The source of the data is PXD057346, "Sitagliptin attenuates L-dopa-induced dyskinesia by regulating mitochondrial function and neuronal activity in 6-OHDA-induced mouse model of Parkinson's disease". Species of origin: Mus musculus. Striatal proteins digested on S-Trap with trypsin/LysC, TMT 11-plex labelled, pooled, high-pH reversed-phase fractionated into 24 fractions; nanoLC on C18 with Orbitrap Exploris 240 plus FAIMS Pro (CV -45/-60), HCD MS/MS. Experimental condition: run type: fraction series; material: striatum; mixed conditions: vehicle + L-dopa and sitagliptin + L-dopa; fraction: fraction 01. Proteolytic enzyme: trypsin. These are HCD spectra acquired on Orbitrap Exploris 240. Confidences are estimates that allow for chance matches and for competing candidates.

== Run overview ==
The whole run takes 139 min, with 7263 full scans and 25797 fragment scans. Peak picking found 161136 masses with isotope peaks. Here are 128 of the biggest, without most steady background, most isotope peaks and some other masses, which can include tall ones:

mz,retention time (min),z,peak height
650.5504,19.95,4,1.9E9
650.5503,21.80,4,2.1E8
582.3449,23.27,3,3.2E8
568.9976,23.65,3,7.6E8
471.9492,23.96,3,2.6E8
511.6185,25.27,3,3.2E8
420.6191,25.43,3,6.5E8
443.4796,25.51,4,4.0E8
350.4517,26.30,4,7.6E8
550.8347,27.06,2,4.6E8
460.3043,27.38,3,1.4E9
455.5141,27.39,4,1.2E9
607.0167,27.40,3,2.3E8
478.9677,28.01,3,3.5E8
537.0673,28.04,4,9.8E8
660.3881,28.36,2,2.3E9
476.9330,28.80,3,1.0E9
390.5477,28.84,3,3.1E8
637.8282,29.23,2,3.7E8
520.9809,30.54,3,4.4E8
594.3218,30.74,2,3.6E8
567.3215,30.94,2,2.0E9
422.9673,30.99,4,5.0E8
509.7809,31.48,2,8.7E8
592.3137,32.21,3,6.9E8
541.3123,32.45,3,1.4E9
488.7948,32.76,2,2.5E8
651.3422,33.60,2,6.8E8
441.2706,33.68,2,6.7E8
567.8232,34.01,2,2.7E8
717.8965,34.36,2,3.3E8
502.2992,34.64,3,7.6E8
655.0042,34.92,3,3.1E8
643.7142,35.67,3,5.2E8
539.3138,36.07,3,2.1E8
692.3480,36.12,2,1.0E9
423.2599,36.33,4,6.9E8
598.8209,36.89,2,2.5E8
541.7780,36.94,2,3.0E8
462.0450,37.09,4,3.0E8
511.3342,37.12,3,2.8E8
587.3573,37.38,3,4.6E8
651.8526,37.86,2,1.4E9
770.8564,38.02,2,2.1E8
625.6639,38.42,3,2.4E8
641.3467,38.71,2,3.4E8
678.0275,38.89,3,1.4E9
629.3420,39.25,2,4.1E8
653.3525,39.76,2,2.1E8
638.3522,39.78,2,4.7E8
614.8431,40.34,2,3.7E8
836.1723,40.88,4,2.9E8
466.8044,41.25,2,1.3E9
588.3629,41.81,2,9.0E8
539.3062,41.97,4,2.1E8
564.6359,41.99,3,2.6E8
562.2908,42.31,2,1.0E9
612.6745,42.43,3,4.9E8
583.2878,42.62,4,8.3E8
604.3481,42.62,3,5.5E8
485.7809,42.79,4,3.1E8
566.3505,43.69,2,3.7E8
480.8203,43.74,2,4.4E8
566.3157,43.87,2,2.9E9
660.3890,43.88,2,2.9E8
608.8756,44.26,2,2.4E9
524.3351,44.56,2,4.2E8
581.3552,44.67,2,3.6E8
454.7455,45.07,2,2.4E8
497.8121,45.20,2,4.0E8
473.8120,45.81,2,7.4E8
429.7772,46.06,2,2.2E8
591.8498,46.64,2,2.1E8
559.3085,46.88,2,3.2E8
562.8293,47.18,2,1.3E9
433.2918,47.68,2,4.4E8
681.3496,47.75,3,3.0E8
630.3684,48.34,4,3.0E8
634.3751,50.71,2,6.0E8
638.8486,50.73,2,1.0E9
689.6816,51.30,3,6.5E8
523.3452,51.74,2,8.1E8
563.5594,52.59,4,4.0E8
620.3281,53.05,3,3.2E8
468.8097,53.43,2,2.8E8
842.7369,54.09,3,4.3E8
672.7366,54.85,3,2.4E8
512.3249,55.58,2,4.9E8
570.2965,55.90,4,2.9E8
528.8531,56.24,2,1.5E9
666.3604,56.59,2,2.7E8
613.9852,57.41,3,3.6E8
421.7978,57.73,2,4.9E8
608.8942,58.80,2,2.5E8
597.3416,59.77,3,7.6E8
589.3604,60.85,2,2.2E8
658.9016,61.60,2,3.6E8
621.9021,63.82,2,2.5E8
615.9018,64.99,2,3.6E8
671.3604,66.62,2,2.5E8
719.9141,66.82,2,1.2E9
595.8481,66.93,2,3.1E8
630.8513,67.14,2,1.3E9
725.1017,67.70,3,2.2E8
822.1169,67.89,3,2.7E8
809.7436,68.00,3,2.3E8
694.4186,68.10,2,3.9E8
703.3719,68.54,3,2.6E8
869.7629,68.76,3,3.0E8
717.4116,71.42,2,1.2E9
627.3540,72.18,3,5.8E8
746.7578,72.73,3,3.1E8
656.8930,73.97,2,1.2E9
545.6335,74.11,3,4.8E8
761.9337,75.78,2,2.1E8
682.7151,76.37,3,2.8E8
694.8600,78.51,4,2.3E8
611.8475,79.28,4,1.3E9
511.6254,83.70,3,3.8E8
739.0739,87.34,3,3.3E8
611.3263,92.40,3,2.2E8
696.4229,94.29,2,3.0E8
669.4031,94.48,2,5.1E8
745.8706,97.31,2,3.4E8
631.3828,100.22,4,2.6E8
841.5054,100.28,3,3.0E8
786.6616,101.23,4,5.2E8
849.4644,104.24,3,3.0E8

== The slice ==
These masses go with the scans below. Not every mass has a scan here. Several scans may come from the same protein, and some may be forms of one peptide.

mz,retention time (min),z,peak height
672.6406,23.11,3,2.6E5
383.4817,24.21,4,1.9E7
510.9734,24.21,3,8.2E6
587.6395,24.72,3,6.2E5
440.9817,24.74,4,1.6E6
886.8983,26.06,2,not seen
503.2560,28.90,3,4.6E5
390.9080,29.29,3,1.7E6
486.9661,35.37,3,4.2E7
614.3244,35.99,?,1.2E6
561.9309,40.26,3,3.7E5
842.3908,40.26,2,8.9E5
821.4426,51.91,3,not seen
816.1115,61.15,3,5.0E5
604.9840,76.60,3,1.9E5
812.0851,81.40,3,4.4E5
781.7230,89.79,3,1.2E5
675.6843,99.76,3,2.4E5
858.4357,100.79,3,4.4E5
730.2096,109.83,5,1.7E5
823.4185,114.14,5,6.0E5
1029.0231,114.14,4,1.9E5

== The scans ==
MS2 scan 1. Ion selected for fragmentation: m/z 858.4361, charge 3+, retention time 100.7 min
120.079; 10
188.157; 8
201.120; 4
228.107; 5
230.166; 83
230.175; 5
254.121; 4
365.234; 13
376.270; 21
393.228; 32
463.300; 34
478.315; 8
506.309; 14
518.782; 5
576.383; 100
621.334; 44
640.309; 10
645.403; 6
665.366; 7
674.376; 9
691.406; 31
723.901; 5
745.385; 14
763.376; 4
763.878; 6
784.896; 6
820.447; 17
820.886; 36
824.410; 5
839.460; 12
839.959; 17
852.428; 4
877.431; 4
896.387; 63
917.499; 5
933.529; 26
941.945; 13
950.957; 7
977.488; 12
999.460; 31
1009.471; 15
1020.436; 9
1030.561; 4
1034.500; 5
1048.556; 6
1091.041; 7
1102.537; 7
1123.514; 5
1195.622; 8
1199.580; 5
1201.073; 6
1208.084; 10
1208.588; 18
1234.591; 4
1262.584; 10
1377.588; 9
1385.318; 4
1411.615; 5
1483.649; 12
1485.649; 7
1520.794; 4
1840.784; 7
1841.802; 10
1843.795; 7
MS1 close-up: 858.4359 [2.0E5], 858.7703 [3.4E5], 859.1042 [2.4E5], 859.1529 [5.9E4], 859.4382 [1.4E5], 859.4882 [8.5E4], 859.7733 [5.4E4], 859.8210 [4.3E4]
Peptide call: (+229.16)-YIDC(+57.02)DLNRVFDLEN(+0.98)LSK(+229.16) [0.99]
Annotation:
120.079; 10 <immonium F>
188.157; 8 <n/a>
201.120; 4 <LS internal>
228.107; 5 <n/a>
230.166; 83 <whole tag>
230.175; 5 <n/a>
254.121; 4 <n/a>
365.234; 13 <a1>
376.270; 21 <y1>
393.228; 32 <b1>
463.300; 34 <y2>
478.315; 8 <a2>
506.309; 14 <b2>
518.782; 5 <n/a>
576.383; 100 <y3>
621.334; 44 <b3>
640.309; 10 <b8²⁺>
645.403; 6 <n/a>
665.366; 7 <n/a>
674.376; 9 <y4-NH3>
691.406; 31 <y4>
723.901; 5 <n/a>
745.385; 14 <n/a>
763.376; 4 <b10²⁺>
763.878; 6 <b10²⁺ 13C>
784.896; 6 <n/a>
820.447; 17 <y5>
820.886; 36 <b11²⁺>
824.410; 5 <n/a>
839.460; 12 <y12²⁺>
839.959; 17 <y12²⁺ 13C>
852.428; 4 <precursor-H2O³⁺>
877.431; 4 <b12²⁺>
896.387; 63 <b5>
917.499; 5 <n/a>
933.529; 26 <y6>
941.945; 13 <b13²⁺>
950.957; 7 <n/a>
977.488; 12 <n/a>
999.460; 31 <b14²⁺>
1009.471; 15 <b6>
1020.436; 9 <n/a>
1030.561; 4 <n/a>
1034.500; 5 <y15²⁺>
1048.556; 6 <y7>
1091.041; 7 <y16²⁺>
1102.537; 7 <n/a>
1123.514; 5 <b7>
1195.622; 8 <y8>
1199.580; 5 <n/a>
1201.073; 6 <n/a>
1208.084; 10 <n/a>
1208.588; 18 <n/a>
1234.591; 4 <n/a>
1262.584; 10 <b8-NH3>
1377.588; 9 <n/a>
1385.318; 4 <n/a>
1411.615; 5 <n/a>
1483.649; 12 <n/a>
1485.649; 7 <n/a>
1520.794; 4 <n/a>
1840.784; 7 <n/a>
1841.802; 10 <n/a>
1843.795; 7 <n/a>

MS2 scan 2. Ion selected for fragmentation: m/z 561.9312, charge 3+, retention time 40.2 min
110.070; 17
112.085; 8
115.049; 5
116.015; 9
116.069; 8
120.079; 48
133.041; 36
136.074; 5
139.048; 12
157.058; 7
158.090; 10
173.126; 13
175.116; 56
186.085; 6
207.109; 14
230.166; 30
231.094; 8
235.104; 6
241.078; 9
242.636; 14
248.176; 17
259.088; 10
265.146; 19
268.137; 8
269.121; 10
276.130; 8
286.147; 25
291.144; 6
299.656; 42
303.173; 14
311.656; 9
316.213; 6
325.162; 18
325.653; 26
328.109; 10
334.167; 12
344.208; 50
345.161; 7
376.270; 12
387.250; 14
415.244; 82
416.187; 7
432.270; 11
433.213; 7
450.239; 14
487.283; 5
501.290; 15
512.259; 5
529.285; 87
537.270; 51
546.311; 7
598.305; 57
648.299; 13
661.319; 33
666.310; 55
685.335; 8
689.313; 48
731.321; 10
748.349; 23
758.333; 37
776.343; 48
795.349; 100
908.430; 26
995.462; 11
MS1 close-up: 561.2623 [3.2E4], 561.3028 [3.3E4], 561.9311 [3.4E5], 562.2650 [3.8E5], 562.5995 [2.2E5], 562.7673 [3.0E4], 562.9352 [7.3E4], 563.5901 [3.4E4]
Peptide call: (+229.16)-NANC(+57.02)SIEESFQR [0.99]
Annotation:
110.070; 17 <n/a>
112.085; 8 <immonium R-NH3>
115.049; 5 <n/a>
116.015; 9 <n/a>
116.069; 8 <n/a>
120.079; 48 <immonium F>
133.041; 36 <immonium C(cam)>
136.074; 5 <n/a>
139.048; 12 <n/a>
157.058; 7 <n/a>
158.090; 10 <y1-NH3>
173.126; 13 <n/a>
175.116; 56 <y1>
186.085; 6 <AN internal>
207.109; 14 <SF-CO internal>
230.166; 30 <whole tag>
231.094; 8 <EE-CO internal>
235.104; 6 <SF internal>
241.078; 9 <EE-H2O internal>
242.636; 14 <n/a>
248.176; 17 <n/a>
259.088; 10 <EE internal>
265.146; 19 <n/a>
268.137; 8 <n/a>
269.121; 10 <n/a>
276.130; 8 <FQ internal>
286.147; 25 <y2-NH3>
291.144; 6 <n/a>
299.656; 42 <n/a>
303.173; 14 <y2>
311.656; 9 <n/a>
316.213; 6 <a1>
325.162; 18 <n/a>
325.653; 26 <n/a>
328.109; 10 <n/a>
334.167; 12 <n/a>
344.208; 50 <b1>
345.161; 7 <n/a>
376.270; 12 <n/a>
387.250; 14 <a2>
415.244; 82 <b2>
416.187; 7 <n/a>
432.270; 11 <n/a>
433.213; 7 <y3-NH3>
450.239; 14 <y3>
487.283; 5 <n/a>
501.290; 15 <a3>
512.259; 5 <b3-NH3>
529.285; 87 <b3>
537.270; 51 <y4>
546.311; 7 <n/a>
598.305; 57 <n/a>
648.299; 13 <y5-H2O>
661.319; 33 <a4>
666.310; 55 <y5>
685.335; 8 <n/a>
689.313; 48 <b4>
731.321; 10 <n/a>
748.349; 23 <a5>
758.333; 37 <b5-H2O>
776.343; 48 <b5>
795.349; 100 <y6>
908.430; 26 <y7>
995.462; 11 <y8>

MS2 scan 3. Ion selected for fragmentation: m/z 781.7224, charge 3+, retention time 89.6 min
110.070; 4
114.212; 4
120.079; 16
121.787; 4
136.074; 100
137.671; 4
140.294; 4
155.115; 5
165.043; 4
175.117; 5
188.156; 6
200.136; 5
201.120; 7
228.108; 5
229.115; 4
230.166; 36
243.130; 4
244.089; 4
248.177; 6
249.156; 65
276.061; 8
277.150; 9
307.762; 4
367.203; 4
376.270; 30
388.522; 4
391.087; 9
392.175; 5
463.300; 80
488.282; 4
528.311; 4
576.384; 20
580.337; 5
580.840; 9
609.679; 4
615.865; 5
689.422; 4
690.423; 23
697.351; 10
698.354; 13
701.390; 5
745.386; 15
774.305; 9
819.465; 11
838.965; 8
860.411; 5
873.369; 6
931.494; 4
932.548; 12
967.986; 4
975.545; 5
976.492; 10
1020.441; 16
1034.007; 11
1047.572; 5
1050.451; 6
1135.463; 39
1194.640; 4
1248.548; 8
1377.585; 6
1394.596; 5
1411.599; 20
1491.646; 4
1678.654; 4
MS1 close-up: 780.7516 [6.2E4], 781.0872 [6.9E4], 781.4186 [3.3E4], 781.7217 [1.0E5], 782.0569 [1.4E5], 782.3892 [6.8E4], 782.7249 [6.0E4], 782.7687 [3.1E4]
Compared with scan 1, the neutral mass is about 230.14 Da lighter. Shared peaks include that scan's y1, y2 and y3.
Peptide call: YIDC(+57.02)DLNRVFDLENLSK(+229.16) [0.99]
Annotation:
110.070; 4 <n/a>
114.212; 4 <n/a>
120.079; 16 <immonium F>
121.787; 4 <n/a>
136.074; 100 <immonium Y>
137.671; 4 <n/a>
140.294; 4 <n/a>
155.115; 5 <n/a>
165.043; 4 <n/a>
175.117; 5 <n/a>
188.156; 6 <n/a>
200.136; 5 <n/a>
201.120; 7 <LS internal>
228.108; 5 <n/a>
229.115; 4 <ID internal>
230.166; 36 <whole tag>
243.130; 4 <LE internal>
244.089; 4 <EN internal>
248.177; 6 <n/a>
249.156; 65 <a2>
276.061; 8 <DC(+57.02) internal>
277.150; 9 <b2>
307.762; 4 <n/a>
367.203; 4 <n/a>
376.270; 30 <y1>
388.522; 4 <n/a>
391.087; 9 <DC(+57.02)D internal>
392.175; 5 <b3>
463.300; 80 <y2>
488.282; 4 <n/a>
528.311; 4 <n/a>
576.384; 20 <y3>
580.337; 5 <n/a>
580.840; 9 <n/a>
609.679; 4 <n/a>
615.865; 5 <n/a>
689.422; 4 <n/a>
690.423; 23 <y4>
697.351; 10 <n/a>
698.354; 13 <n/a>
701.390; 5 <n/a>
745.386; 15 <n/a>
774.305; 9 <n/a>
819.465; 11 <y5>
838.965; 8 <y12²⁺>
860.411; 5 <n/a>
873.369; 6 <n/a>
931.494; 4 <n/a>
932.548; 12 <y6>
967.986; 4 <y14-NH3²⁺>
975.545; 5 <n/a>
976.492; 10 <y14²⁺>
1020.441; 16 <n/a>
1034.007; 11 <y15²⁺>
1047.572; 5 <y7>
1050.451; 6 <b8>
1135.463; 39 <n/a>
1194.640; 4 <y8>
1248.548; 8 <n/a>
1377.585; 6 <n/a>
1394.596; 5 <n/a>
1411.599; 20 <b11>
1491.646; 4 <n/a>
1678.654; 4 <n/a>

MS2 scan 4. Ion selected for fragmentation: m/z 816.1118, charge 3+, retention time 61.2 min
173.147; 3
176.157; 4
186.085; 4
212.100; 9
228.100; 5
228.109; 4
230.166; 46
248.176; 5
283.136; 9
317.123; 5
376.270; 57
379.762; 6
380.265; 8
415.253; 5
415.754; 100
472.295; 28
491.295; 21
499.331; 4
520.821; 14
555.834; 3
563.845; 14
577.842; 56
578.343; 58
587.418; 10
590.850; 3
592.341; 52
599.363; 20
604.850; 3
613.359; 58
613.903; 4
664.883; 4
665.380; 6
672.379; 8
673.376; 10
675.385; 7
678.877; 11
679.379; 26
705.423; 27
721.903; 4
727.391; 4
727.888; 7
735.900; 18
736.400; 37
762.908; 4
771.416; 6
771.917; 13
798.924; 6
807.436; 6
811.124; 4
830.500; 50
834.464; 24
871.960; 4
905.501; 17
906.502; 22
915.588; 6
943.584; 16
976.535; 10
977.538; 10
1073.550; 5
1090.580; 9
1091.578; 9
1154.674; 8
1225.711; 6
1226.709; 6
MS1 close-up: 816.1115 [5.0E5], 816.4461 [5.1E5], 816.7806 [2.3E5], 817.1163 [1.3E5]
Peptide call: (+229.16)-K(+229.16)QDLPNAMNAAEITDK(+229.16) [0.99]
Annotation:
173.147; 3 <n/a>
176.157; 4 <n/a>
186.085; 4 <NA internal>
212.100; 9 <PN internal>
228.100; 5 <n/a>
228.109; 4 <n/a>
230.166; 46 <whole tag>
248.176; 5 <n/a>
283.136; 9 <PNA internal>
317.123; 5 <NAM internal>
376.270; 57 <y1>
379.762; 6 <n/a>
380.265; 8 <n/a>
415.253; 5 <n/a>
415.754; 100 <b3²⁺>
472.295; 28 <b4²⁺>
491.295; 21 <y2>
499.331; 4 <n/a>
520.821; 14 <b5²⁺>
555.834; 3 <n/a>
563.845; 14 <n/a>
577.842; 56 <b6²⁺>
578.343; 58 <b6²⁺ 13C>
587.418; 10 <b1>
590.850; 3 <n/a>
592.341; 52 <y3>
599.363; 20 <n/a>
604.850; 3 <b7-NH3²⁺>
613.359; 58 <b7²⁺>
613.903; 4 <n/a>
664.883; 4 <n/a>
665.380; 6 <n/a>
672.379; 8 <n/a>
673.376; 10 <n/a>
675.385; 7 <n/a>
678.877; 11 <b8²⁺>
679.379; 26 <n/a>
705.423; 27 <y4>
721.903; 4 <n/a>
727.391; 4 <b9-NH3²⁺>
727.888; 7 <b9-NH3²⁺ 13C>
735.900; 18 <b9²⁺>
736.400; 37 <n/a>
762.908; 4 <b10-NH3²⁺>
771.416; 6 <b10²⁺>
771.917; 13 <n/a>
798.924; 6 <n/a>
807.436; 6 <n/a>
811.124; 4 <n/a>
830.500; 50 <b3>
834.464; 24 <y5>
871.960; 4 <n/a>
905.501; 17 <y6>
906.502; 22 <n/a>
915.588; 6 <a4>
943.584; 16 <b4>
976.535; 10 <y7>
977.538; 10 <y7 13C>
1073.550; 5 <y8-NH3>
1090.580; 9 <y8>
1091.578; 9 <y8 13C>
1154.674; 8 <b6>
1225.711; 6 <b7>
1226.709; 6 <b7 13C>

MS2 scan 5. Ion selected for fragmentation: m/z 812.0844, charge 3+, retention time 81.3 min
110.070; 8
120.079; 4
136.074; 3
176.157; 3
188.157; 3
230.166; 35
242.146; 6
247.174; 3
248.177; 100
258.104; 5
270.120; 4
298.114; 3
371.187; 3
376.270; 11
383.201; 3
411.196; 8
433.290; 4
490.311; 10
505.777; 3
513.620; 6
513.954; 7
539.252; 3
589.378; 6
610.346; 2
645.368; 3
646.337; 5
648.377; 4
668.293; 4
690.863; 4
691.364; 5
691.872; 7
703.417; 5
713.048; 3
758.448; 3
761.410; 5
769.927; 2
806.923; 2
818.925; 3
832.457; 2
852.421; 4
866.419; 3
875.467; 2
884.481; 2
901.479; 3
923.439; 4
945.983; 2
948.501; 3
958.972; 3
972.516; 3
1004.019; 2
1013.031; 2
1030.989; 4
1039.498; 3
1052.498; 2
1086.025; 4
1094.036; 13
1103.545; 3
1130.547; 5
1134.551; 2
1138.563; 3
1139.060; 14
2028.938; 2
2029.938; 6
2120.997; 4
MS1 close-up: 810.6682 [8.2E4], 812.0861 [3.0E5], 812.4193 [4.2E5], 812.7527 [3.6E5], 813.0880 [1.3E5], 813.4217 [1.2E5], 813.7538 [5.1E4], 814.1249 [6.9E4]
Peptide call: (+229.16)-QWLQ(-17.03)EIDRYASENVNK(+229.16) [0.25]; alternatively (+229.16)-Q(-17.03)WLQEIDRYASENVNK(+229.16) [0.10]
The doubt is over which residue is modified.
Annotation for the first candidate:
110.070; 8 <n/a>
120.079; 4 <n/a>
136.074; 3 <immonium Y>
176.157; 3 <n/a>
188.157; 3 <n/a>
230.166; 35 <whole tag>
242.146; 6 <n/a>
247.174; 3 <n/a>
248.177; 100 <n/a>
258.104; 5 <n/a>
270.120; 4 <n/a>
298.114; 3 <n/a>
371.187; 3 <n/a>
376.270; 11 <y1>
383.201; 3 <n/a>
411.196; 8 <n/a>
433.290; 4 <n/a>
490.311; 10 <y2>
505.777; 3 <n/a>
513.620; 6 <n/a>
513.954; 7 <n/a>
539.252; 3 <n/a>
589.378; 6 <y3>
610.346; 2 <n/a>
645.368; 3 <n/a>
646.337; 5 <y9-H2O²⁺>
648.377; 4 <n/a>
668.293; 4 <n/a>
690.863; 4 <n/a>
691.364; 5 <n/a>
691.872; 7 <n/a>
703.417; 5 <y4>
713.048; 3 <n/a>
758.448; 3 <n/a>
761.410; 5 <n/a>
769.927; 2 <n/a>
806.923; 2 <n/a>
818.925; 3 <n/a>
832.457; 2 <y5>
852.421; 4 <n/a>
866.419; 3 <b12²⁺>
875.467; 2 <n/a>
884.481; 2 <n/a>
901.479; 3 <y6-H2O>
923.439; 4 <b13²⁺>
945.983; 2 <y14²⁺>
948.501; 3 <n/a>
958.972; 3 <n/a>
972.516; 3 <y7-H2O>
1004.019; 2 <n/a>
1013.031; 2 <n/a>
1030.989; 4 <n/a>
1039.498; 3 <n/a>
1052.498; 2 <n/a>
1086.025; 4 <n/a>
1094.036; 13 <n/a>
1103.545; 3 <n/a>
1130.547; 5 <n/a>
1134.551; 2 <n/a>
1138.563; 3 <n/a>
1139.060; 14 <n/a>
2028.938; 2 <n/a>
2029.938; 6 <n/a>
2120.997; 4 <n/a>

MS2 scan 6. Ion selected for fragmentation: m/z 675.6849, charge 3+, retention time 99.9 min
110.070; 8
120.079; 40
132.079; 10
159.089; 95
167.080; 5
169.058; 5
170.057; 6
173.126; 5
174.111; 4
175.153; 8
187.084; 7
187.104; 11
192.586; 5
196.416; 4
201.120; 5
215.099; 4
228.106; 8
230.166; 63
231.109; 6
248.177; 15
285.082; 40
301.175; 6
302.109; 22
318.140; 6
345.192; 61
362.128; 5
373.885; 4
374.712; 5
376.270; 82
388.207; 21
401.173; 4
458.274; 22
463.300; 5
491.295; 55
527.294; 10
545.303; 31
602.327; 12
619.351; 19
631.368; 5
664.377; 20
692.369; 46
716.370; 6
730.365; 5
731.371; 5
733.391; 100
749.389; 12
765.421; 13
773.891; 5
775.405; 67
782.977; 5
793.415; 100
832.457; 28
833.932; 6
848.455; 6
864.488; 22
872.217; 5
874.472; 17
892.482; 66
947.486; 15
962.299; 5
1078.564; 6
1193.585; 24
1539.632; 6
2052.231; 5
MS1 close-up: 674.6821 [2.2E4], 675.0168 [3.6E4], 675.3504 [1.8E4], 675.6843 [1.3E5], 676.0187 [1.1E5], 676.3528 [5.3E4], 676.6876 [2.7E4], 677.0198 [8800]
Peptide call: (+229.16)-N(+0.98)ISFTVWDVGGQDK(+229.16) [0.99]
Annotation:
110.070; 8 <n/a>
120.079; 40 <immonium F>
132.079; 10 <n/a>
159.089; 95 <immonium W>
167.080; 5 <n/a>
169.058; 5 <n/a>
170.057; 6 <n/a>
173.126; 5 <IS-CO internal>
174.111; 4 <n/a>
175.153; 8 <n/a>
187.084; 7 <n/a>
187.104; 11 <DV-CO internal>
192.586; 5 <n/a>
196.416; 4 <n/a>
201.120; 5 <IS internal>
215.099; 4 <DV internal>
228.106; 8 <n/a>
230.166; 63 <whole tag>
231.109; 6 <n/a>
248.177; 15 <n/a>
285.082; 40 <n/a>
301.175; 6 <y3-H2O²⁺>
302.109; 22 <WD internal>
318.140; 6 <n/a>
345.192; 61 <b1>
362.128; 5 <n/a>
373.885; 4 <n/a>
374.712; 5 <n/a>
376.270; 82 <y1>
388.207; 21 <n/a>
401.173; 4 <VWD internal>
458.274; 22 <b2>
463.300; 5 <n/a>
491.295; 55 <y2>
527.294; 10 <b3-H2O>
545.303; 31 <b3>
602.327; 12 <y3-NH3>
619.351; 19 <y3>
631.368; 5 <n/a>
664.377; 20 <a4>
692.369; 46 <b4>
716.370; 6 <y5-NH3>
730.365; 5 <n/a>
731.371; 5 <n/a>
733.391; 100 <y5>
749.389; 12 <n/a>
765.421; 13 <a5>
773.891; 5 <n/a>
775.405; 67 <b5-H2O>
782.977; 5 <n/a>
793.415; 100 <b5>
832.457; 28 <y6>
833.932; 6 <n/a>
848.455; 6 <n/a>
864.488; 22 <a6>
872.217; 5 <n/a>
874.472; 17 <b6-H2O>
892.482; 66 <b6>
947.486; 15 <y7>
962.299; 5 <n/a>
1078.564; 6 <b7>
1193.585; 24 <b8>
1539.632; 6 <n/a>
2052.231; 5 <n/a>

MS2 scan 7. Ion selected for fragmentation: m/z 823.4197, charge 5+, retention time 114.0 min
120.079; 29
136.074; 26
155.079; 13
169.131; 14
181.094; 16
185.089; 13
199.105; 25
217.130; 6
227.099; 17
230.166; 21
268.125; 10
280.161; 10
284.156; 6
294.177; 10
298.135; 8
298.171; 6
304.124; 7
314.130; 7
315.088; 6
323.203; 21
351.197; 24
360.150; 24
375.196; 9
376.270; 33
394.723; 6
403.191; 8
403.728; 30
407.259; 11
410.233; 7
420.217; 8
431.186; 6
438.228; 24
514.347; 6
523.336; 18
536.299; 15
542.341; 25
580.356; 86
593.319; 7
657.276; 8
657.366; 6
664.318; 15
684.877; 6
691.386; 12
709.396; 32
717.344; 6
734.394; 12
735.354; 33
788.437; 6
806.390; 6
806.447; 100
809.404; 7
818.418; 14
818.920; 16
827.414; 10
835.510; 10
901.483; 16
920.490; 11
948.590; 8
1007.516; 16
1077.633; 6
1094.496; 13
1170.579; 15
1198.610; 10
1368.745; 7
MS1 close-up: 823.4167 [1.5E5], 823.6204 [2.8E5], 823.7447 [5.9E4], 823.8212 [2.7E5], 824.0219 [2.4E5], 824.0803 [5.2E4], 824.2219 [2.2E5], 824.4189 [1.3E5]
Peptide call: (+42.01)-AAPGPVSPEAPFDPSK(+229.16)PPVIEGFSPTVYSNPEGFK(+229.16) [0.90]
Annotation:
120.079; 29 <immonium F>
136.074; 26 <immonium Y>
155.079; 13 <PG internal>
169.131; 14 <n/a>
181.094; 16 <PT-H2O internal>
185.089; 13 <b2>
199.105; 25 <PT internal>
217.130; 6 <n/a>
227.099; 17 <PE internal>
230.166; 21 <whole tag>
268.125; 10 <n/a>
280.161; 10 <PTV-H2O internal>
284.156; 6 <PVS internal>
294.177; 10 <PPV internal>
298.135; 8 <PEA internal>
298.171; 6 <PTV internal>
304.124; 7 <n/a>
314.130; 7 <SPE internal>
315.088; 6 <n/a>
323.203; 21 <n/a>
351.197; 24 <PGPV internal>
360.150; 24 <PFD internal>
375.196; 9 <n/a>
376.270; 33 <y1>
394.723; 6 <y5-H2O²⁺>
403.191; 8 <n/a>
403.728; 30 <y5²⁺>
407.259; 11 <PPVI internal>
410.233; 7 <n/a>
420.217; 8 <n/a>
431.186; 6 <APFD internal>
438.228; 24 <PGPVS internal>
514.347; 6 <n/a>
523.336; 18 <y2>
536.299; 15 <PPVIE internal>
542.341; 25 <PSK(+229.16) internal>
580.356; 86 <y3>
593.319; 7 <PPVIEG internal>
657.276; 8 <PEAPFD internal>
657.366; 6 <DPSK(+229.16) internal>
664.318; 15 <n/a>
684.877; 6 <n/a>
691.386; 12 <y4-H2O>
709.396; 32 <y4>
717.344; 6 <n/a>
734.394; 12 <n/a>
735.354; 33 <n/a>
788.437; 6 <y5-H2O>
806.390; 6 <n/a>
806.447; 100 <y5>
809.404; 7 <n/a>
818.418; 14 <n/a>
818.920; 16 <n/a>
827.414; 10 <n/a>
835.510; 10 <PSK(+229.16)PPV internal>
901.483; 16 <PFDPSK(+229.16) internal>
920.490; 11 <y6>
948.590; 8 <n/a>
1007.516; 16 <y7>
1077.633; 6 <n/a>
1094.496; 13 <n/a>
1170.579; 15 <y8>
1198.610; 10 <n/a>
1368.745; 7 <n/a>

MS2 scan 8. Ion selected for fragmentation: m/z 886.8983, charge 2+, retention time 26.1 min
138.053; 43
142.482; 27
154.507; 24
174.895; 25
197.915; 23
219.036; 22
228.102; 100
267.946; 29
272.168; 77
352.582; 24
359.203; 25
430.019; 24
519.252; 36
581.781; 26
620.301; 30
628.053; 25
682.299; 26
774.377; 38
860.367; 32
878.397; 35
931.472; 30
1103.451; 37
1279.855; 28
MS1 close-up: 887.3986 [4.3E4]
Peptide call: (+229.16)-DSSEPDENPATEPR [0.90]
Annotation:
138.053; 43 <n/a>
142.482; 27 <n/a>
154.507; 24 <n/a>
174.895; 25 <n/a>
197.915; 23 <n/a>
219.036; 22 <n/a>
228.102; 100 <n/a>
267.946; 29 <n/a>
272.168; 77 <y2>
352.582; 24 <n/a>
359.203; 25 <n/a>
430.019; 24 <n/a>
519.252; 36 <b3>
581.781; 26 <n/a>
620.301; 30 <n/a>
628.053; 25 <n/a>
682.299; 26 <n/a>
774.377; 38 <n/a>
860.367; 32 <b6>
878.397; 35 <precursor-NH3²⁺>
931.472; 30 <n/a>
1103.451; 37 <b8>
1279.855; 28 <n/a>

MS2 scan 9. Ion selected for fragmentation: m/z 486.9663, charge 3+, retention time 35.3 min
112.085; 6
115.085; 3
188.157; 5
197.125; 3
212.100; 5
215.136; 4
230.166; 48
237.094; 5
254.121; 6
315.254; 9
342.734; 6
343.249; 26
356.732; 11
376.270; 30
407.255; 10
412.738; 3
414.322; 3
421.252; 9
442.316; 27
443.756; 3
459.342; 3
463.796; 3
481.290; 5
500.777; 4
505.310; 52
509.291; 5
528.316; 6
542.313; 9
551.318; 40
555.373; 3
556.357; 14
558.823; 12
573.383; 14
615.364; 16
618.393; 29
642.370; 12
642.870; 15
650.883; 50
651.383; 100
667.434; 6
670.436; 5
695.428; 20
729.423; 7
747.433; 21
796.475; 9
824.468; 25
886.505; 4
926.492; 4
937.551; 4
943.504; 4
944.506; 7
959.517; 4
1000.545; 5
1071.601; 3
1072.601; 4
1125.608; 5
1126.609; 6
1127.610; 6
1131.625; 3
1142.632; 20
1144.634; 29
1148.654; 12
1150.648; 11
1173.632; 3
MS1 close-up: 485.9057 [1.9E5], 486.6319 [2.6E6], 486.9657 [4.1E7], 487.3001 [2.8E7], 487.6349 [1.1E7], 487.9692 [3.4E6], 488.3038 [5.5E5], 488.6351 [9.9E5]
Peptide call: (+229.16)-LVNREIEK(+229.16) [0.99]
Annotation:
112.085; 6 <immonium R-NH3>
115.085; 3 <n/a>
188.157; 5 <n/a>
197.125; 3 <n/a>
212.100; 5 <n/a>
215.136; 4 <n/a>
230.166; 48 <whole tag>
237.094; 5 <n/a>
254.121; 6 <n/a>
315.254; 9 <a1>
342.734; 6 <n/a>
343.249; 26 <b1>
356.732; 11 <b4²⁺>
376.270; 30 <y1>
407.255; 10 <n/a>
412.738; 3 <b5-NH3²⁺>
414.322; 3 <a2>
421.252; 9 <b5²⁺>
442.316; 27 <b2>
443.756; 3 <y5-NH3²⁺>
459.342; 3 <n/a>
463.796; 3 <n/a>
481.290; 5 <precursor-NH3³⁺>
500.777; 4 <y6-NH3²⁺>
505.310; 52 <y2>
509.291; 5 <y6²⁺>
528.316; 6 <n/a>
542.313; 9 <b7²⁺>
551.318; 40 <n/a>
555.373; 3 <n/a>
556.357; 14 <b3>
558.823; 12 <y7²⁺>
573.383; 14 <n/a>
615.364; 16 <n/a>
618.393; 29 <y3>
642.370; 12 <n/a>
642.870; 15 <n/a>
650.883; 50 <n/a>
651.383; 100 <n/a>
667.434; 6 <n/a>
670.436; 5 <n/a>
695.428; 20 <b4-NH3>
729.423; 7 <y4-H2O>
747.433; 21 <y4>
796.475; 9 <n/a>
824.468; 25 <b5-NH3>
886.505; 4 <y5-NH3>
926.492; 4 <n/a>
937.551; 4 <b6-NH3>
943.504; 4 <n/a>
944.506; 7 <n/a>
959.517; 4 <n/a>
1000.545; 5 <y6-NH3>
1071.601; 3 <n/a>
1072.601; 4 <n/a>
1125.608; 5 <n/a>
1126.609; 6 <n/a>
1127.610; 6 <n/a>
1131.625; 3 <n/a>
1142.632; 20 <n/a>
1144.634; 29 <n/a>
1148.654; 12 <n/a>
1150.648; 11 <n/a>
1173.632; 3 <n/a>

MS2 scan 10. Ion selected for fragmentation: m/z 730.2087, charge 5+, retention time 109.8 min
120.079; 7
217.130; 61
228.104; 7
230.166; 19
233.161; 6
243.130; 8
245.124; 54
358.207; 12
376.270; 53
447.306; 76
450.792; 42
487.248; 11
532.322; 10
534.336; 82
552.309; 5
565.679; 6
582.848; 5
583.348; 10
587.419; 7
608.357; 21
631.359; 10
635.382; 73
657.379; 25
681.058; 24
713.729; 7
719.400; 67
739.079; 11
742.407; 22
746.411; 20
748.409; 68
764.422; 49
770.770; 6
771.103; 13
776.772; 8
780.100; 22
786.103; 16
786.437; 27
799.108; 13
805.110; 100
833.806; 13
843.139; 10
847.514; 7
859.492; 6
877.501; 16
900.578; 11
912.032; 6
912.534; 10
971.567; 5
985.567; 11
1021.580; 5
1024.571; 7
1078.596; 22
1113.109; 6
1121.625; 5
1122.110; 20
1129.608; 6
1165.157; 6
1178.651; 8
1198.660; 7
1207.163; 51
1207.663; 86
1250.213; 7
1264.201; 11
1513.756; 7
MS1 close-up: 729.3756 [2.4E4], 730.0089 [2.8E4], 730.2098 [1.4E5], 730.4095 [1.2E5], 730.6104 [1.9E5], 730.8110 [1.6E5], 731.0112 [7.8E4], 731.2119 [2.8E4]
Peptide call: (+229.16)-K(+229.16)VVDYTTAK(+229.16)EFADSLGIPFLETSAK(+229.16) [0.99]
Annotation:
120.079; 7 <immonium F>
217.130; 61 <PF-CO internal>
228.104; 7 <n/a>
230.166; 19 <whole tag>
233.161; 6 <n/a>
243.130; 8 <LE internal>
245.124; 54 <PF internal>
358.207; 12 <IPF internal>
376.270; 53 <y1>
447.306; 76 <y2>
450.792; 42 <b4²⁺>
487.248; 11 <PFLE internal>
532.322; 10 <b5²⁺>
534.336; 82 <y3>
552.309; 5 <y8-H2O²⁺>
565.679; 6 <n/a>
582.848; 5 <b6²⁺>
583.348; 10 <n/a>
587.419; 7 <b1>
608.357; 21 <b10³⁺>
631.359; 10 <n/a>
635.382; 73 <y4>
657.379; 25 <b11³⁺>
681.058; 24 <b12³⁺>
713.729; 7 <n/a>
719.400; 67 <b13³⁺>
739.079; 11 <n/a>
742.407; 22 <n/a>
746.411; 20 <y5-H2O>
748.409; 68 <b14³⁺>
764.422; 49 <y5>
770.770; 6 <n/a>
771.103; 13 <n/a>
776.772; 8 <n/a>
780.100; 22 <n/a>
786.103; 16 <b15³⁺>
786.437; 27 <b15³⁺ 13C>
799.108; 13 <n/a>
805.110; 100 <b16³⁺>
833.806; 13 <n/a>
843.139; 10 <n/a>
847.514; 7 <b9²⁺>
859.492; 6 <y6-H2O>
877.501; 16 <y6>
900.578; 11 <b4>
912.032; 6 <b10²⁺>
912.534; 10 <b10²⁺ 13C>
971.567; 5 <n/a>
985.567; 11 <b11²⁺>
1021.580; 5 <n/a>
1024.571; 7 <y7>
1078.596; 22 <b13²⁺>
1113.109; 6 <b14-H2O²⁺>
1121.625; 5 <y8>
1122.110; 20 <b14²⁺>
1129.608; 6 <n/a>
1165.157; 6 <n/a>
1178.651; 8 <b15²⁺>
1198.660; 7 <b16-NH3²⁺>
1207.163; 51 <b16²⁺>
1207.663; 86 <b16²⁺ 13C>
1250.213; 7 <n/a>
1264.201; 11 <n/a>
1513.756; 7 <n/a>

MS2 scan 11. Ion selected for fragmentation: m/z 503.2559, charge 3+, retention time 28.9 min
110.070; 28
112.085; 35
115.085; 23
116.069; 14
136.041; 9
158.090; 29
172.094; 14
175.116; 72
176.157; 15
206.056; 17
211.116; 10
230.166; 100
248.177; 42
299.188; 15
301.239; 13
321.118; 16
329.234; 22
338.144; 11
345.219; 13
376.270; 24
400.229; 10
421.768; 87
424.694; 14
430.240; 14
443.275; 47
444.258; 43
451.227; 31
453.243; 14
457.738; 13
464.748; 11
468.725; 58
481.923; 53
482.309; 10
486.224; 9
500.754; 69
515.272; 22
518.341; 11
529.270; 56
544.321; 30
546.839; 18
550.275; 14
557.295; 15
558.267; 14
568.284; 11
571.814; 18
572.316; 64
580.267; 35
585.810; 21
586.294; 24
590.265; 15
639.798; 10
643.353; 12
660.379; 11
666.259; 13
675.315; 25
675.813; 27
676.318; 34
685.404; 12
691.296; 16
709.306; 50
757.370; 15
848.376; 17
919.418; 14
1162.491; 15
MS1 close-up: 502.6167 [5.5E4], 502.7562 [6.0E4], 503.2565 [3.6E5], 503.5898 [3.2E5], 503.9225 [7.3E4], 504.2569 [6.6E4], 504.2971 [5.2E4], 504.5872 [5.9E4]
Peptide call: (+229.16)-VNEAREELM(+31.99)R [0.90]
Annotation:
110.070; 28 <n/a>
112.085; 35 <immonium R-NH3>
115.085; 23 <n/a>
116.069; 14 <n/a>
136.041; 9 <n/a>
158.090; 29 <y1-NH3>
172.094; 14 <n/a>
175.116; 72 <y1>
176.157; 15 <n/a>
206.056; 17 <n/a>
211.116; 10 <n/a>
230.166; 100 <whole tag>
248.177; 42 <n/a>
299.188; 15 <n/a>
301.239; 13 <a1>
321.118; 16 <y2-NH3>
329.234; 22 <b1>
338.144; 11 <y2>
345.219; 13 <n/a>
376.270; 24 <n/a>
400.229; 10 <b5²⁺>
421.768; 87 <n/a>
424.694; 14 <y6-NH3²⁺>
430.240; 14 <n/a>
443.275; 47 <b2>
444.258; 43 <n/a>
451.227; 31 <y3>
453.243; 14 <n/a>
457.738; 13 <n/a>
464.748; 11 <b6²⁺>
468.725; 58 <y7²⁺>
481.923; 53 <n/a>
482.309; 10 <n/a>
486.224; 9 <EARE internal>
500.754; 69 <n/a>
515.272; 22 <n/a>
518.341; 11 <n/a>
529.270; 56 <b7²⁺>
544.321; 30 <a3>
546.839; 18 <n/a>
550.275; 14 <n/a>
557.295; 15 <n/a>
558.267; 14 <n/a>
568.284; 11 <n/a>
571.814; 18 <n/a>
572.316; 64 <b3>
580.267; 35 <y4>
585.810; 21 <b8²⁺>
586.294; 24 <n/a>
590.265; 15 <y9²⁺>
639.798; 10 <n/a>
643.353; 12 <b4>
660.379; 11 <n/a>
666.259; 13 <n/a>
675.315; 25 <n/a>
675.813; 27 <n/a>
676.318; 34 <n/a>
685.404; 12 <n/a>
691.296; 16 <y5-H2O>
709.306; 50 <y5>
757.370; 15 <n/a>
848.376; 17 <y6-NH3>
919.418; 14 <y7-NH3>
1162.491; 15 <y9-NH3>

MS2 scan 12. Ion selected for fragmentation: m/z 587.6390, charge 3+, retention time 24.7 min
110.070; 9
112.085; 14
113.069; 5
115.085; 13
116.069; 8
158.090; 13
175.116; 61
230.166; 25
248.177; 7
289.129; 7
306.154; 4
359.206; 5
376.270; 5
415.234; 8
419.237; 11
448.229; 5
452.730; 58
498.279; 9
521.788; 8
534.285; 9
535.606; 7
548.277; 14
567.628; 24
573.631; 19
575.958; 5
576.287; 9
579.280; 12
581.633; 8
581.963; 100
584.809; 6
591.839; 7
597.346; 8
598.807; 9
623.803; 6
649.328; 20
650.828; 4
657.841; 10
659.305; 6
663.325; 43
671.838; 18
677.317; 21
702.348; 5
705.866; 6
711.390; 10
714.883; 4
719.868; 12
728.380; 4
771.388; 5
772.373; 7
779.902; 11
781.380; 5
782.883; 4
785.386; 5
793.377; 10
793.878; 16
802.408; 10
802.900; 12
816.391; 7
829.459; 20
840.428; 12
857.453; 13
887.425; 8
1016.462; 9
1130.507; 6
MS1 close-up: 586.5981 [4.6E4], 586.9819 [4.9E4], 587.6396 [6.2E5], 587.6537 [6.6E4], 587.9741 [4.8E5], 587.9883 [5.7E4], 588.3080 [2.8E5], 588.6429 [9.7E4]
Peptide call: (+229.16)-ERVNEAREELMR [0.99]
Annotation:
110.070; 9 <n/a>
112.085; 14 <immonium R-NH3>
113.069; 5 <n/a>
115.085; 13 <n/a>
116.069; 8 <n/a>
158.090; 13 <y1-NH3>
175.116; 61 <y1>
230.166; 25 <whole tag>
248.177; 7 <n/a>
289.129; 7 <y2-NH3>
306.154; 4 <y2>
359.206; 5 <b1>
376.270; 5 <n/a>
415.234; 8 <n/a>
419.237; 11 <y3>
448.229; 5 <n/a>
452.730; 58 <y7²⁺>
498.279; 9 <b2-NH3>
521.788; 8 <n/a>
534.285; 9 <b7-NH3²⁺>
535.606; 7 <n/a>
548.277; 14 <y4>
567.628; 24 <n/a>
573.631; 19 <n/a>
575.958; 5 <n/a>
576.287; 9 <n/a>
579.280; 12 <n/a>
581.633; 8 <precursor-H2O³⁺>
581.963; 100 <precursor-NH3³⁺>
584.809; 6 <n/a>
591.839; 7 <n/a>
597.346; 8 <b3-NH3>
598.807; 9 <b8-NH3²⁺>
623.803; 6 <y10²⁺>
649.328; 20 <n/a>
650.828; 4 <n/a>
657.841; 10 <n/a>
659.305; 6 <y5-H2O>
663.325; 43 <b9-NH3²⁺>
671.838; 18 <b9²⁺>
677.317; 21 <y5>
702.348; 5 <n/a>
705.866; 6 <n/a>
711.390; 10 <b4-NH3>
714.883; 4 <n/a>
719.868; 12 <b10-NH3²⁺>
728.380; 4 <b10²⁺>
771.388; 5 <n/a>
772.373; 7 <n/a>
779.902; 11 <n/a>
781.380; 5 <n/a>
782.883; 4 <n/a>
785.386; 5 <b11-NH3²⁺>
793.377; 10 <n/a>
793.878; 16 <n/a>
802.408; 10 <n/a>
802.900; 12 <n/a>
816.391; 7 <y6-NH3>
829.459; 20 <a5>
840.428; 12 <b5-NH3>
857.453; 13 <b5>
887.425; 8 <y7-NH3>
1016.462; 9 <y8-NH3>
1130.507; 6 <y9-NH3>

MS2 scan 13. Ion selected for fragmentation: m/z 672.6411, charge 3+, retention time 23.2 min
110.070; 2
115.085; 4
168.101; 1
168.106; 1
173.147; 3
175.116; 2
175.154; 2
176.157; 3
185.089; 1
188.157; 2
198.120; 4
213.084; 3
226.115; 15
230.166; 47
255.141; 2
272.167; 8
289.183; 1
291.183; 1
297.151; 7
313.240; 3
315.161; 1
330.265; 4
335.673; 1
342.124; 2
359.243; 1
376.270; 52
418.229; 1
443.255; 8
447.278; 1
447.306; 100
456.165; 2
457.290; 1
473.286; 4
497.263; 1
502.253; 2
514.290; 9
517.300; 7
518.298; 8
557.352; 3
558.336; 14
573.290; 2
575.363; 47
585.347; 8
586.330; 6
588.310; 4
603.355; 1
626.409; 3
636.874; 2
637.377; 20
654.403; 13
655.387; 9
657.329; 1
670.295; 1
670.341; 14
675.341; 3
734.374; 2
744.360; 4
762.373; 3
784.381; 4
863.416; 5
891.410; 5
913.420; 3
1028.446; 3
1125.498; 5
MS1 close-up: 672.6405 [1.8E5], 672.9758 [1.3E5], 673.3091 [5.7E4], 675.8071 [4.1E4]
Peptide call: DK(+229.16)DSSEPDENPATEPR [0.90]
Annotation:
110.070; 2 <n/a>
115.085; 4 <n/a>
168.101; 1 <n/a>
168.106; 1 <n/a>
173.147; 3 <n/a>
175.116; 2 <y1>
175.154; 2 <n/a>
176.157; 3 <n/a>
185.089; 1 <n/a>
188.157; 2 <n/a>
198.120; 4 <n/a>
213.084; 3 <n/a>
226.115; 15 <n/a>
230.166; 47 <whole tag>
255.141; 2 <y2-NH3>
272.167; 8 <y2>
289.183; 1 <n/a>
291.183; 1 <n/a>
297.151; 7 <n/a>
313.240; 3 <n/a>
315.161; 1 <n/a>
330.265; 4 <n/a>
335.673; 1 <y6²⁺>
342.124; 2 <n/a>
359.243; 1 <n/a>
376.270; 52 <n/a>
418.229; 1 <n/a>
443.255; 8 <n/a>
447.278; 1 <n/a>
447.306; 100 <n/a>
456.165; 2 <n/a>
457.290; 1 <n/a>
473.286; 4 <b2>
497.263; 1 <n/a>
502.253; 2 <y4>
514.290; 9 <n/a>
517.300; 7 <n/a>
518.298; 8 <n/a>
557.352; 3 <n/a>
558.336; 14 <n/a>
573.290; 2 <y5>
575.363; 47 <n/a>
585.347; 8 <n/a>
586.330; 6 <n/a>
588.310; 4 <b3>
603.355; 1 <n/a>
626.409; 3 <n/a>
636.874; 2 <n/a>
637.377; 20 <n/a>
654.403; 13 <n/a>
655.387; 9 <n/a>
657.329; 1 <b4-H2O>
670.295; 1 <n/a>
670.341; 14 <y6>
675.341; 3 <b4>
734.374; 2 <a5>
744.360; 4 <b5-H2O>
762.373; 3 <b5>
784.381; 4 <y7>
863.416; 5 <a6>
891.410; 5 <b6>
913.420; 3 <y8>
1028.446; 3 <y9>
1125.498; 5 <y10>

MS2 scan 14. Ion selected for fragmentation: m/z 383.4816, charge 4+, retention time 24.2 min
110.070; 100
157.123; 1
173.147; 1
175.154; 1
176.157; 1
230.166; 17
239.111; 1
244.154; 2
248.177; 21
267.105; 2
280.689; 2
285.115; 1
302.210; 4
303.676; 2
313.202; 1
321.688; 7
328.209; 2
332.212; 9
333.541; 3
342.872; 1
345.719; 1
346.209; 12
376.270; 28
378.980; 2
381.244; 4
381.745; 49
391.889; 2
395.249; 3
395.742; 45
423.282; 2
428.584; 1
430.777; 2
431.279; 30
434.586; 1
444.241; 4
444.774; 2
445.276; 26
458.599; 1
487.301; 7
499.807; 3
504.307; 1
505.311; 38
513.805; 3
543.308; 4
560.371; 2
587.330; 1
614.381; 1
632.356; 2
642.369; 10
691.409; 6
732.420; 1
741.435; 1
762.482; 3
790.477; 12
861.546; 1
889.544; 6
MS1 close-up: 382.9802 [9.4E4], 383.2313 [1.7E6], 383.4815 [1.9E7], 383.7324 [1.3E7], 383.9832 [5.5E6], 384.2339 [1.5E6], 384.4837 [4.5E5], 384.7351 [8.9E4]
Peptide call: (+229.16)-AANGVVLATEK(+229.16) [0.99]
Annotation:
110.070; 100 <n/a>
157.123; 1 <n/a>
173.147; 1 <n/a>
175.154; 1 <n/a>
176.157; 1 <n/a>
230.166; 17 <whole tag>
239.111; 1 <n/a>
244.154; 2 <y2-H2O²⁺>
248.177; 21 <n/a>
267.105; 2 <n/a>
280.689; 2 <n/a>
285.115; 1 <n/a>
302.210; 4 <n/a>
303.676; 2 <n/a>
313.202; 1 <n/a>
321.688; 7 <n/a>
328.209; 2 <n/a>
332.212; 9 <n/a>
333.541; 3 <n/a>
342.872; 1 <n/a>
345.719; 1 <n/a>
346.209; 12 <n/a>
376.270; 28 <y1>
378.980; 2 <precursor-H2O⁴⁺>
381.244; 4 <n/a>
381.745; 49 <n/a>
391.889; 2 <n/a>
395.249; 3 <n/a>
395.742; 45 <y5²⁺>
423.282; 2 <n/a>
428.584; 1 <n/a>
430.777; 2 <n/a>
431.279; 30 <n/a>
434.586; 1 <n/a>
444.241; 4 <n/a>
444.774; 2 <n/a>
445.276; 26 <y6²⁺>
458.599; 1 <n/a>
487.301; 7 <y2-H2O>
499.807; 3 <n/a>
504.307; 1 <n/a>
505.311; 38 <y2>
513.805; 3 <n/a>
543.308; 4 <n/a>
560.371; 2 <n/a>
587.330; 1 <n/a>
614.381; 1 <n/a>
632.356; 2 <n/a>
642.369; 10 <b5>
691.409; 6 <n/a>
732.420; 1 <n/a>
741.435; 1 <b6>
762.482; 3 <n/a>
790.477; 12 <y5>
861.546; 1 <n/a>
889.544; 6 <y6>

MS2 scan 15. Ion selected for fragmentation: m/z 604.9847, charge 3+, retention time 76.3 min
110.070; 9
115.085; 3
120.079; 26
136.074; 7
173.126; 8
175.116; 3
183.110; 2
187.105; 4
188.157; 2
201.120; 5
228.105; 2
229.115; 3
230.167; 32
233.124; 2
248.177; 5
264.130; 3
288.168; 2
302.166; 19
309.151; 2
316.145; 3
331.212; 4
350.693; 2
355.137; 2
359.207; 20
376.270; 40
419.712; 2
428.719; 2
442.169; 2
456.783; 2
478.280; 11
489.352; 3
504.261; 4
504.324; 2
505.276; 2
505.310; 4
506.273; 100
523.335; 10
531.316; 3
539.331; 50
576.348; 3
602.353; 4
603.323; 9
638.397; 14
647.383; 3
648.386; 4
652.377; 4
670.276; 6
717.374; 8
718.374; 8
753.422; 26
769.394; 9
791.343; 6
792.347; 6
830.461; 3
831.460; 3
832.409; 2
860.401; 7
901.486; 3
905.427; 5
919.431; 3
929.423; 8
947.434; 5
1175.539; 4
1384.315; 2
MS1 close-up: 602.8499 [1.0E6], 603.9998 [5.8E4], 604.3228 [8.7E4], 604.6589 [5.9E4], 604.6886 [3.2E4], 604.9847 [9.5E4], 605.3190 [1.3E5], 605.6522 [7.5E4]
Peptide call: (+229.16)-EFPPC(+57.02)SIDVYK(+229.16) [0.99]
Annotation:
110.070; 9 <n/a>
115.085; 3 <n/a>
120.079; 26 <immonium F>
136.074; 7 <immonium Y>
173.126; 8 <SI-CO internal>
175.116; 3 <n/a>
183.110; 2 <SI-H2O internal>
187.105; 4 <n/a>
188.157; 2 <n/a>
201.120; 5 <SI internal>
228.105; 2 <n/a>
229.115; 3 <ID internal>
230.167; 32 <whole tag>
233.124; 2 <n/a>
248.177; 5 <n/a>
264.130; 3 <n/a>
288.168; 2 <n/a>
302.166; 19 <n/a>
309.151; 2 <n/a>
316.145; 3 <SID internal>
331.212; 4 <a1>
350.693; 2 <n/a>
355.137; 2 <PPC(+57.02) internal>
359.207; 20 <b1>
376.270; 40 <y1>
419.712; 2 <n/a>
428.719; 2 <n/a>
442.169; 2 <PPC(+57.02)S internal>
456.783; 2 <n/a>
478.280; 11 <a2>
489.352; 3 <n/a>
504.261; 4 <n/a>
504.324; 2 <n/a>
505.276; 2 <n/a>
505.310; 4 <n/a>
506.273; 100 <b2>
523.335; 10 <n/a>
531.316; 3 <n/a>
539.331; 50 <y2>
576.348; 3 <n/a>
602.353; 4 <n/a>
603.323; 9 <b3>
638.397; 14 <y3>
647.383; 3 <n/a>
648.386; 4 <n/a>
652.377; 4 <n/a>
670.276; 6 <PPC(+57.02)SID internal>
717.374; 8 <n/a>
718.374; 8 <n/a>
753.422; 26 <y4>
769.394; 9 <n/a>
791.343; 6 <n/a>
792.347; 6 <n/a>
830.461; 3 <n/a>
831.460; 3 <n/a>
832.409; 2 <a5>
860.401; 7 <b5>
901.486; 3 <n/a>
905.427; 5 <n/a>
919.431; 3 <n/a>
929.423; 8 <b6-H2O>
947.434; 5 <b6>
1175.539; 4 <b8>
1384.315; 2 <n/a>

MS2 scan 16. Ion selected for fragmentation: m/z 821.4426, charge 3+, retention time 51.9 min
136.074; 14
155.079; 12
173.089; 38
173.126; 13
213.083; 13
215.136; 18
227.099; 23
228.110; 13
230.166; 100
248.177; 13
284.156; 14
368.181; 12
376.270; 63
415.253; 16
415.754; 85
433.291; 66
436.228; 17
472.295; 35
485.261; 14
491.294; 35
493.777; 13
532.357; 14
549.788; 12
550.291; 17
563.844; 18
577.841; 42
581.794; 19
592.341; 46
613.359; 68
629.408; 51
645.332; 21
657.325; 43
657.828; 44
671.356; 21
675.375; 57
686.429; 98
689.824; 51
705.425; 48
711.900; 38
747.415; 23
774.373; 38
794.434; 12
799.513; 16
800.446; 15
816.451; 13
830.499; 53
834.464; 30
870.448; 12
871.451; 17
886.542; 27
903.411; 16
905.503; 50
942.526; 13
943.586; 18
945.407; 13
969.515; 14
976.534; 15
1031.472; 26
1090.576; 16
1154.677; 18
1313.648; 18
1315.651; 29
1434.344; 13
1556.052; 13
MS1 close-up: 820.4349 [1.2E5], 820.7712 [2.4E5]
Compared with scan 4, the neutral mass is about 15.99 Da heavier. Shared peaks include scan 4's y1, y2, y3, y4, y5, y6, y7 and y8.
Peptide call: (+229.16)-K(+229.16)QDLPNAM(+15.99)NAAEITDK(+229.16) [0.99]
Annotation:
136.074; 14 <n/a>
155.079; 12 <n/a>
173.089; 38 <n/a>
173.126; 13 <n/a>
213.083; 13 <n/a>
215.136; 18 <n/a>
227.099; 23 <n/a>
228.110; 13 <n/a>
230.166; 100 <whole tag>
248.177; 13 <n/a>
284.156; 14 <n/a>
368.181; 12 <n/a>
376.270; 63 <y1>
415.253; 16 <n/a>
415.754; 85 <b3²⁺>
433.291; 66 <n/a>
436.228; 17 <n/a>
472.295; 35 <b4²⁺>
485.261; 14 <n/a>
491.294; 35 <y2>
493.777; 13 <n/a>
532.357; 14 <n/a>
549.788; 12 <n/a>
550.291; 17 <n/a>
563.844; 18 <n/a>
577.841; 42 <b6²⁺>
581.794; 19 <n/a>
592.341; 46 <y3>
613.359; 68 <b7²⁺>
629.408; 51 <n/a>
645.332; 21 <n/a>
657.325; 43 <n/a>
657.828; 44 <n/a>
671.356; 21 <n/a>
675.375; 57 <n/a>
686.429; 98 <n/a>
689.824; 51 <n/a>
705.425; 48 <y4>
711.900; 38 <n/a>
747.415; 23 <n/a>
774.373; 38 <n/a>
794.434; 12 <n/a>
799.513; 16 <n/a>
800.446; 15 <n/a>
816.451; 13 <y5-H2O>
830.499; 53 <b3>
834.464; 30 <y5>
870.448; 12 <b12-H2O²⁺>
871.451; 17 <n/a>
886.542; 27 <n/a>
903.411; 16 <n/a>
905.503; 50 <y6>
942.526; 13 <n/a>
943.586; 18 <b4>
945.407; 13 <n/a>
969.515; 14 <n/a>
976.534; 15 <y7>
1031.472; 26 <n/a>
1090.576; 16 <y8>
1154.677; 18 <b6>
1313.648; 18 <n/a>
1315.651; 29 <n/a>
1434.344; 13 <n/a>
1556.052; 13 <n/a>

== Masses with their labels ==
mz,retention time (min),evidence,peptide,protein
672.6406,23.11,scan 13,DK(+229.16)DSSEPDENPATEPR,Hepacam
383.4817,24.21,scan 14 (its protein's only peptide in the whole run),(+229.16)-AANGVVLATEK(+229.16),Psma2 (rests on one peptide)
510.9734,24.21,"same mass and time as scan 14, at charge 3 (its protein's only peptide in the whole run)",(+229.16)-AANGVVLATEK(+229.16),Psma2 (rests on one peptide)
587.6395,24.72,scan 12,(+229.16)-ERVNEAREELMR,Arf1 (or a close relative)
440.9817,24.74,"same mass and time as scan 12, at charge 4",(+229.16)-ERVNEAREELMR,Arf1 (or a close relative)
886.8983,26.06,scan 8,(+229.16)-DSSEPDENPATEPR,Hepacam
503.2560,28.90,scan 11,(+229.16)-VNEAREELM(+31.99)R,Arf1 (or a close relative)
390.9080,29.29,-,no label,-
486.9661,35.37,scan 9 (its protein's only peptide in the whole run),(+229.16)-LVNREIEK(+229.16),Khdrbs3 (rests on one peptide)
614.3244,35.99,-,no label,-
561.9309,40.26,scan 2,(+229.16)-NANC(+57.02)SIEESFQR,Hmgcl
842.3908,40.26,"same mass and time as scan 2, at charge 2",(+229.16)-NANC(+57.02)SIEESFQR,Hmgcl
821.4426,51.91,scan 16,(+229.16)-K(+229.16)QDLPNAM(+15.99)NAAEITDK(+229.16),Arf1 (or a close relative)
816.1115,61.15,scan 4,(+229.16)-K(+229.16)QDLPNAMNAAEITDK(+229.16),Arf1 (or a close relative)
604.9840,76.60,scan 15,(+229.16)-EFPPC(+57.02)SIDVYK(+229.16),Aspa
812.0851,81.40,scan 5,(+229.16)-QWLQ(-17.03)EIDRYASENVNK(+229.16) (only a guess),"Rab1a (or a close relative), if the peptide is right"
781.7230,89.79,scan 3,YIDC(+57.02)DLNRVFDLENLSK(+229.16),Aspa
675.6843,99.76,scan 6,(+229.16)-N(+0.98)ISFTVWDVGGQDK(+229.16),Arf1 (or a close relative)
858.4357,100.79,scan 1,(+229.16)-YIDC(+57.02)DLNRVFDLEN(+0.98)LSK(+229.16),Aspa
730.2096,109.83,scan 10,(+229.16)-K(+229.16)VVDYTTAK(+229.16)EFADSLGIPFLETSAK(+229.16),Rab1a
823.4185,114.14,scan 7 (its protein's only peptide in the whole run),(+42.01)-AAPGPVSPEAPFDPSK(+229.16)PPVIEGFSPTVYSNPEGFK(+229.16),Higd2a (rests on one peptide)
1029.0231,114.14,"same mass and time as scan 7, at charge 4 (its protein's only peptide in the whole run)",(+42.01)-AAPGPVSPEAPFDPSK(+229.16)PPVIEGFSPTVYSNPEGFK(+229.16),Higd2a (rests on one peptide)

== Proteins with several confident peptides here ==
- Scans 1, 3 and 15: 2 peptides of Aspartoacylase (Aspa, Q8R3P0). These scans cover residues 63-79 and 213-223 of its 312 residues.
- Scans 4, 6, 11, 12 and 16: 4 peptides of ADP-ribosylation factor 1 (Arf1, P84078). These scans cover residues 60-73, 98-109 and 127-142 of its 181 residues. Each could also come from a close relative.
- Scans 8 and 13: 2 peptides of Hepatic and glial cell adhesion molecule (Hepacam, Q640R3). These scans cover residues 317-332 of its 418 residues.